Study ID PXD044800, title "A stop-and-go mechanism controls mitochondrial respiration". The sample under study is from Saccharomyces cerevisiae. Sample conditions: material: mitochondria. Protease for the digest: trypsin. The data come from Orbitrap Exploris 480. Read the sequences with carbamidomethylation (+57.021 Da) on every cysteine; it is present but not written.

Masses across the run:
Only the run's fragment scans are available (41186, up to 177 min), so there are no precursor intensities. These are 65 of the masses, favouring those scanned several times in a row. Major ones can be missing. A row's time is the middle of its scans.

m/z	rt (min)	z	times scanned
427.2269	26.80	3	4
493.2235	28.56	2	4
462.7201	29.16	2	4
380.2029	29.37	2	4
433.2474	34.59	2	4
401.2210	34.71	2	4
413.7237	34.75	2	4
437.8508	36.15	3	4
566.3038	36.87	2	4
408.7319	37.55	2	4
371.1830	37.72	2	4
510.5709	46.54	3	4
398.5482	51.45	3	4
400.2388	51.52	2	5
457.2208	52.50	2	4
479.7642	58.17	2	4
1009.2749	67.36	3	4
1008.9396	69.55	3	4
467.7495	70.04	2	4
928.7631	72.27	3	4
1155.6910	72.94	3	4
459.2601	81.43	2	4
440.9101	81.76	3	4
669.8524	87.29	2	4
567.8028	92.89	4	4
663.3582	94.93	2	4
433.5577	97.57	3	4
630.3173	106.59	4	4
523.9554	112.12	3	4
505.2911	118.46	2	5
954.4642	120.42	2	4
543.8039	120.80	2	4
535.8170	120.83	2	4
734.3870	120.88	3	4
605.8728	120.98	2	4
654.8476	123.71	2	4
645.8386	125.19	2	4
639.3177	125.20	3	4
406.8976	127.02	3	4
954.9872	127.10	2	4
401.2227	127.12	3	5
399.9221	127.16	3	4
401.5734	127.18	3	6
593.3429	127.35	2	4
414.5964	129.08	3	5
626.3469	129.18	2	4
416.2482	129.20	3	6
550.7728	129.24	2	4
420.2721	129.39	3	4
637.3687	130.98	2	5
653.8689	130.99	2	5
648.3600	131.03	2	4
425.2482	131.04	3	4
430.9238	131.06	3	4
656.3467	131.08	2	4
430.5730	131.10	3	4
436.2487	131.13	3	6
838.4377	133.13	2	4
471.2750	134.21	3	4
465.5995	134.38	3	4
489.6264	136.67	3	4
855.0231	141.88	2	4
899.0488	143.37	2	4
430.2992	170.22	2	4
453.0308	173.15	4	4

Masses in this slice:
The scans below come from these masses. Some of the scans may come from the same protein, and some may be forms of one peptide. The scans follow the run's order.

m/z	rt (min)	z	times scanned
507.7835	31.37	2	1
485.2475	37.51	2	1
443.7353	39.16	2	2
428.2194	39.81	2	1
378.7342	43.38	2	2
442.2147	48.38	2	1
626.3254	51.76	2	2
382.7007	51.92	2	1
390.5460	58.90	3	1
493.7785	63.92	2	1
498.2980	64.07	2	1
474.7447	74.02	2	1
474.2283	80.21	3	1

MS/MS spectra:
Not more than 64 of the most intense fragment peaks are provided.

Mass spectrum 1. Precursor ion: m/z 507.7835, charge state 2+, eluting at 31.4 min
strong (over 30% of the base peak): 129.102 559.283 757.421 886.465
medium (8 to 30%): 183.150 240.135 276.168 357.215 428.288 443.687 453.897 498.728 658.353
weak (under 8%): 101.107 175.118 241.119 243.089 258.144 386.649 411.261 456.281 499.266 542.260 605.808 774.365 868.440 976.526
Ion assignments:
- 101.107: a1
- 175.118: y1
- 240.135: b2-H2O
- 241.119: b2-NH3
- 258.144: b2
- 276.168: y2
- 357.215: b3
- 428.288: a4
- 456.281: b4
- 499.266: precursor-NH3++
- 542.260: y5-NH3
- 559.283: y5
- 658.353: y6
- 757.421: y7
- 868.440: y8-H2O
- 886.465: y8
Rank 1: KEVVPGETR 0.99

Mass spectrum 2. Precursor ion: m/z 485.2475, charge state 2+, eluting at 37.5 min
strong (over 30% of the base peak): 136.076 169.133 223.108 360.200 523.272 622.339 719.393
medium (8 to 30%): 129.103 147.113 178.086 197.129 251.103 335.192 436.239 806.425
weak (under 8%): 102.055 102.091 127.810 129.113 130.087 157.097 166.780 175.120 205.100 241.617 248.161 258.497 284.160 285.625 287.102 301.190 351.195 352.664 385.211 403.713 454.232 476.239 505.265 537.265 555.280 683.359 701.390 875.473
Ion assignments:
- 129.103: y1-H2O
- 130.087: y1-NH3
- 136.076: imm(Y)
- 147.113: y1
- 169.133: int PV-CO
- 197.129: int PV
- 223.108: a2
- 248.161: y2
- 251.103: b2
- 284.160: int SPV
- 335.192: y3
- 351.195: y7-H2O++
- 360.200: y7++
- 385.211: int PVST
- 403.713: y8++
- 436.239: y4
- 476.239: precursor-H2O++
- 505.265: y5-H2O
- 523.272: y5
- 622.339: y6
- 719.393: y7
- 806.425: y8
Rank 1: YSPVSTSTK 0.99

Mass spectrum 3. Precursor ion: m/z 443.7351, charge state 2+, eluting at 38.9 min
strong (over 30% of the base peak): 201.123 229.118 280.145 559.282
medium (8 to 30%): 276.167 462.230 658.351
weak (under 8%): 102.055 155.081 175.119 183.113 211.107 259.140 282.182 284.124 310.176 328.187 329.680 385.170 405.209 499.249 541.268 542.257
Against scan 1, the neutral mass is about 128.10 Da lighter. Recurring here: scan 1's y1, y2, y5 and y6. Shifted by that mass: scan 1's b3 to 229.118 (b2 here), b4 to 328.187 (b3 here).
Ion assignments:
- 102.055: a1
- 155.081: int PG
- 175.119: y1
- 201.123: a2
- 211.107: b2-H2O
- 229.118: b2
- 259.140: y2-NH3
- 276.167: y2
- 280.145: y5++
- 284.124: int PGE
- 310.176: b3-H2O
- 328.187: b3
- 329.680: y6++
- 385.170: int PGET
- 405.209: y3
- 462.230: y4
- 541.268: y5-H2O
- 542.257: y5-NH3
- 559.282: y5
- 658.351: y6
Rank 1: EVVPGETR 0.99

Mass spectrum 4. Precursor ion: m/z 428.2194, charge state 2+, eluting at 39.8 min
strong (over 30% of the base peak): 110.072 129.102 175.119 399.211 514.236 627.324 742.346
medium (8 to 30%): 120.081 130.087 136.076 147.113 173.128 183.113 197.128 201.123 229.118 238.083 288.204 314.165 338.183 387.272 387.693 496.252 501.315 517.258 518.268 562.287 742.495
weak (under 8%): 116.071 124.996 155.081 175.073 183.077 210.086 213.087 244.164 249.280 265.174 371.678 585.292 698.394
Ion assignments:
- 110.072: imm(H)
- 175.119: y1
- 201.123: a2
- 229.118: b2
- 314.165: y5++
- 371.678: y6++
- 399.211: y3
- 514.236: y4
- 627.324: y5
- 742.346: y6
Rank 1: IDLDSHR 0.80; alternatively other 0.20

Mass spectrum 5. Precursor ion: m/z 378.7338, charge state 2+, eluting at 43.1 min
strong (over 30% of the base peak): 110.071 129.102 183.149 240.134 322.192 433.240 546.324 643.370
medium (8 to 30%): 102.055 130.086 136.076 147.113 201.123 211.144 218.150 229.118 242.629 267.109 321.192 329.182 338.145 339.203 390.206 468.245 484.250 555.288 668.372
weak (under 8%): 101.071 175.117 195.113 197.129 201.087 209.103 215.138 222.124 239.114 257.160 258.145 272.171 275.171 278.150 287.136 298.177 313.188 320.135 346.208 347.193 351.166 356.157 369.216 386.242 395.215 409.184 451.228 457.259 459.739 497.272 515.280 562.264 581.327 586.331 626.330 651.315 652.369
Ion assignments:
- 101.071: imm(Q)
- 129.102: y1-H2O
- 130.086: y1-NH3
- 147.113: y1
- 183.149: a2
- 201.123: int LS
- 211.144: b2
- 257.160: y2-H2O
- 258.145: y2-NH3
- 275.171: y2
- 287.136: int SAQ
- 298.177: int PLS
- 313.188: y6-H2O++
- 322.192: y6++
- 329.182: y3-NH3
- 346.208: y3
- 369.216: int PLSA
- 433.240: y4
- 497.272: int PLSAQ
- 546.324: y5
Rank 1: LPLSAQK 0.99

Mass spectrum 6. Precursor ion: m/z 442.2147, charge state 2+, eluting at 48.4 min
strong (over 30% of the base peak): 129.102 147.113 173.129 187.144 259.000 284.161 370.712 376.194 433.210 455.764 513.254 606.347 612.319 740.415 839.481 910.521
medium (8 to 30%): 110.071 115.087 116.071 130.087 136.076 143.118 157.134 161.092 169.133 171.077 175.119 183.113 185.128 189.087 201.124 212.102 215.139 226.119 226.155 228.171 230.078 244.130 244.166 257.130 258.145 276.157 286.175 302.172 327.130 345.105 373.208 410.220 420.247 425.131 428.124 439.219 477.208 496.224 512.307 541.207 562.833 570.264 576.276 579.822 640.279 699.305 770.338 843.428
Ion assignments:
- 129.102: y1-H2O
- 130.087: y1-NH3
- 136.076: imm(Y)
- 147.113: y1
- 157.134: a2
- 185.128: b2
- 258.145: y2-H2O
- 276.157: y2
- 286.175: a3
- 433.210: precursor-H2O++
- 439.219: y3
- 570.264: y4
- 699.305: y5
- 770.338: y6
Rank 1: IAEMYEK 0.99
Likely interfering peptide: ISTLAVKVHGGSR/3 at m/z 442.26, with y1 175.119, b2 201.124, b3 302.172, y4 376.194, y5 513.254, y6 612.319, y7 740.415, y8 839.481, y9 910.521

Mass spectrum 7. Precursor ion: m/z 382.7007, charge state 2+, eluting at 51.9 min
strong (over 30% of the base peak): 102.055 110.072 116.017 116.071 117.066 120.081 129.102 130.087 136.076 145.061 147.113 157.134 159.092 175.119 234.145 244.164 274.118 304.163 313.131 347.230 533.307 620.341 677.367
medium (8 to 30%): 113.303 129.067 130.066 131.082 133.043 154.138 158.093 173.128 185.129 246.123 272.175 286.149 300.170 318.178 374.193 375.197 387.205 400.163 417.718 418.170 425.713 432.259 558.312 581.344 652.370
Ion assignments:
- 117.066: a2
- 129.102: y1-H2O
- 130.087: y1-NH3
- 145.061: b2
- 147.113: y1
- 159.092: imm(W)
- 234.145: y2
- 347.230: y3
- 374.193: precursor-NH3++
- 387.205: int SWI
- 400.163: b4-H2O
- 418.170: b4
- 533.307: y4
- 620.341: y5
- 677.367: y6
Rank 1: SGSWISK 0.99

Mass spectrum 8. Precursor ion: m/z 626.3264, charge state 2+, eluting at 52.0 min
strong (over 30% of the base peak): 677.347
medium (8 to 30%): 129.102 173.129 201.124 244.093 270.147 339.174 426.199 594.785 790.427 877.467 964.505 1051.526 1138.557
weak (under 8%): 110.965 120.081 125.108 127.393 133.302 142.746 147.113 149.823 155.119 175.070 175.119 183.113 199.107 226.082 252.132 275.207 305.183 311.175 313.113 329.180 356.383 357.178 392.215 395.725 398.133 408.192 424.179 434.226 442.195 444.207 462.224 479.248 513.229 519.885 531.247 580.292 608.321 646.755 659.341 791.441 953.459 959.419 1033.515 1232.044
Ion assignments:
- 129.102: y1-H2O
- 147.113: y1
- 173.129: a2
- 175.070: int SS
- 183.113: b2-H2O
- 199.107: int PT
- 201.124: b2
- 270.147: b3-H2O
- 305.183: y3
- 339.174: y7++
- 357.178: b4-H2O
- 392.215: y4
- 395.725: y8++
- 434.226: a5
- 444.207: b5-H2O
- 462.224: b5
- 479.248: y5
- 580.292: y6
- 659.341: y7-H2O
- 677.347: y7
- 790.427: y8
- 877.467: y9
- 964.505: y10
- 1033.515: y11-H2O
- 1051.526: y11
- 1138.557: y12
Rank 1: LSSSSLPTSSSAK 0.99

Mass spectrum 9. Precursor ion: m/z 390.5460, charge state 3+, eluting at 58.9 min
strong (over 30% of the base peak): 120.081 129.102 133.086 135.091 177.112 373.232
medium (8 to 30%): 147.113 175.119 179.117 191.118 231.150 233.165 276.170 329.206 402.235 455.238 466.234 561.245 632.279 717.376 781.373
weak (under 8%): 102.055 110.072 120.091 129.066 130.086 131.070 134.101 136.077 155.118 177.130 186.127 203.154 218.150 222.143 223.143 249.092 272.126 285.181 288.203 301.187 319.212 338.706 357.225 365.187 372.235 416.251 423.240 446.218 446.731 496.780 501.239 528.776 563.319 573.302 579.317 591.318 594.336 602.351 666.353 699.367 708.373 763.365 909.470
Ion assignments:
- 120.081: imm(F)
- 129.102: y1-H2O
- 130.086: y1-NH3
- 147.113: y1
- 186.127: b3-H2O++
- 218.150: y2
- 233.165: a2
- 301.187: y3-CH4SO
- 365.187: y3
- 372.235: b3-NH3
- 402.235: y4-CH4SO
- 423.240: y8-CH4SO++
- 446.731: y8-NH3++
- 455.238: y8++
- 466.234: y4
- 528.776: y9++
- 563.319: a5
- 573.302: b5-H2O
- 579.317: y5
- 591.318: b5
- 602.351: y6-CH4SO
- 666.353: y6
- 717.376: y7-CH4SO
- 763.365: y7-H2O
- 781.373: y7
- 909.470: y8
Rank 1: LFKDSITM[Oxidation]AK 0.99

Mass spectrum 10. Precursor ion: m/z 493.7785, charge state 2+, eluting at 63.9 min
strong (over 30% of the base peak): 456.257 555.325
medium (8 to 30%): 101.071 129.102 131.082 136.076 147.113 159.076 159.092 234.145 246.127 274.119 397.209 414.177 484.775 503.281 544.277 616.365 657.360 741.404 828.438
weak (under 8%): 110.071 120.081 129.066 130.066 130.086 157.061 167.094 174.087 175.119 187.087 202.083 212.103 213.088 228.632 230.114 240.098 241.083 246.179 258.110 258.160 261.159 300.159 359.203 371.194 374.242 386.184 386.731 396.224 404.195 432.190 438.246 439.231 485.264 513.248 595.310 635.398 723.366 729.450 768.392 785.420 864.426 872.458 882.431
Ion assignments:
- 101.071: a1
- 129.102: y1-H2O
- 130.086: y1-NH3
- 147.113: y1
- 230.114: a2
- 240.098: b2-H2O
- 241.083: b2-NH3
- 246.179: y2
- 258.110: b2
- 371.194: b3
- 374.242: y3
- 484.775: precursor-H2O++
- 485.264: precursor-NH3++
- 503.281: y4
- 595.310: b5-H2O
- 616.365: y5
- 723.366: b6-H2O
- 729.450: y6
Rank 1: QEILEQVK 0.99
Likely interfering peptide: SASWVPPSR/2 at m/z 493.76, with b2 159.076, y1 175.119, y3 359.203, b4 432.190, y4 456.257, y5 555.325, y6 741.404, y7 828.438

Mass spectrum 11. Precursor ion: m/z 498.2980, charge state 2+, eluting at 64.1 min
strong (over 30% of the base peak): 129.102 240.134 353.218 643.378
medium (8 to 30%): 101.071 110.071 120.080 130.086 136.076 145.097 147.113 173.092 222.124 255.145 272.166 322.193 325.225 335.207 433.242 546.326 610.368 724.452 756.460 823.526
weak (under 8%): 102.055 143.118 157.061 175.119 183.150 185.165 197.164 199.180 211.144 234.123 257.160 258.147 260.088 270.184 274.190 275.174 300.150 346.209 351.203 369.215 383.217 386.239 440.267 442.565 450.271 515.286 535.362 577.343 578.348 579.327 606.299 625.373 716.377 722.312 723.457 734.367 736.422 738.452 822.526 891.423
Against scan 5, this peptide measures about 239.13 Da heavier. Recurring here: scan 5's y1, y2, y3, y4, y5 and y6++. Shifted by that mass: that scan's b2 to 450.271 (b4 here).
Ion assignments:
- 101.071: imm(Q)
- 129.102: y1-H2O
- 130.086: y1-NH3
- 147.113: y1
- 183.150: int LP-CO
- 211.144: int LP
- 222.124: b2-H2O
- 240.134: b2
- 257.160: y2-H2O
- 258.147: y2-NH3
- 275.174: y2
- 322.193: y6++
- 325.225: a3
- 335.207: b3-H2O
- 346.209: y3
- 353.218: b3
- 369.215: int PLSA
- 433.242: y4
- 450.271: b4
- 546.326: y5
- 625.373: y6-H2O
- 643.378: y6
- 738.452: y7-H2O
- 756.460: y7
Rank 1: [Gln->pyro-Glu]-QKLPLSAQK 0.99

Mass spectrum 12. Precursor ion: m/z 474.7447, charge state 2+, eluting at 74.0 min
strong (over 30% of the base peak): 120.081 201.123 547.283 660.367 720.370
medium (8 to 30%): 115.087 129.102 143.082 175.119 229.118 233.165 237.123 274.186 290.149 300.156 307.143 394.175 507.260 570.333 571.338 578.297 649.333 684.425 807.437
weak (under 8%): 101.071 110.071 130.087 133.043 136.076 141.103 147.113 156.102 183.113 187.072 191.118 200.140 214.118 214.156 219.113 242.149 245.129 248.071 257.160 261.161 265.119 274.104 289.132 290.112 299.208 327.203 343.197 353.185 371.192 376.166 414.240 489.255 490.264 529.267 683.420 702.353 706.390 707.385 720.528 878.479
Ion assignments:
- 115.087: int AA-CO
- 129.102: y1-H2O
- 130.087: y1-NH3
- 133.043: imm(C(cam))
- 143.082: int AA
- 147.113: y1
- 201.123: a2
- 214.118: int AAA
- 229.118: b2
- 245.129: y4-H2O++
- 248.071: int SC
- 289.132: y2-H2O
- 300.156: b3
- 307.143: y2
- 327.203: int IAAA
- 343.197: a4
- 353.185: b4-H2O
- 371.192: b4
- 376.166: y3-H2O
- 394.175: y3
- 507.260: y4
- 578.297: y5
- 649.333: y6
- 702.353: y7-H2O
- 720.370: y7
Rank 1: DIAAALSCK 0.99

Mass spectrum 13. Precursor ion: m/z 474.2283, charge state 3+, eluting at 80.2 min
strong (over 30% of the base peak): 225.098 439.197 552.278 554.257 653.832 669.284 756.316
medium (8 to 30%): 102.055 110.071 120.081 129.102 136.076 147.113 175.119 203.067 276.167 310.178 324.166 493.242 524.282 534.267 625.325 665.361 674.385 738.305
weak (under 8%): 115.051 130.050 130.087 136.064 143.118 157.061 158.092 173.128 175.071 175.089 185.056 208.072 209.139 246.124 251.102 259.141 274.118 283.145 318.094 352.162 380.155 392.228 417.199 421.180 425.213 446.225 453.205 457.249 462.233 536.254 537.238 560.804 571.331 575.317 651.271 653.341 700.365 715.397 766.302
Ion assignments:
- 110.071: imm(H)
- 136.076: imm(Y)
- 158.092: y1-NH3
- 175.071: int SD-CO
- 175.119: y1
- 185.056: int SD-H2O
- 203.067: int SD
- 225.098: b2
- 259.141: y2-NH3
- 276.167: y2
- 318.094: int SDD
- 324.166: b3
- 352.162: int HVD
- 421.180: b4-H2O
- 425.213: b8-H2O++
- 439.197: b4
- 524.282: a5
- 534.267: b5-H2O
- 552.278: b5
- 554.257: y4
- 651.271: y5-H2O
- 665.361: b6
- 669.284: y5
- 738.305: y6-H2O
- 756.316: y6
Rank 1: SHVDLLSDDYTR 0.99

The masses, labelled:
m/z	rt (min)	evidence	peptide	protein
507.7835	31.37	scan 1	KEVVPGETR	MIC12
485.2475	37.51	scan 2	YSPVSTSTK	MRPL25
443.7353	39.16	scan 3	EVVPGETR	MIC12
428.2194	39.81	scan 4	IDLDSHR (uncertain)	TAT1 (or a close relative), if the peptide is right
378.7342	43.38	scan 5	LPLSAQK	MGR3
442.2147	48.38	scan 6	IAEMYEK	MGR3
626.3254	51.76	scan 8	LSSSSLPTSSSAK	PNT1
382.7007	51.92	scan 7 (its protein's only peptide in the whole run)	SGSWISK	HXT2 (rests on one peptide)
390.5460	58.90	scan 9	LFKDSITM[Oxidation]AK	MGR3
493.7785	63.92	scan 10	QEILEQVK	PNT1
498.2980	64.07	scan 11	[Gln->pyro-Glu]-QKLPLSAQK	MGR3
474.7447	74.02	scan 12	DIAAALSCK	MGR3
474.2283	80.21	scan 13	SHVDLLSDDYTR	MGR3

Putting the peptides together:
- Scans 1 and 3: 2 peptides of MICOS complex subunit MIC12 (MIC12, P38341). These scans cover residues 56-64 of its 106 residues.
- Scans 5, 6, 9, 11, 12 and 13: 6 peptides of Mitochondrial inner membrane i-AAA protease supercomplex subunit MGR3 (MGR3, Q04472). These scans cover residues 102-110, 144-155, 160-166, 321-329 and 462-471 of its 501 residues.
- Scans 8 and 10: 2 peptides of Pentamidine resistance factor, mitochondrial (PNT1, P38969). These scans cover residues 84-91 and 161-173 of its 423 residues.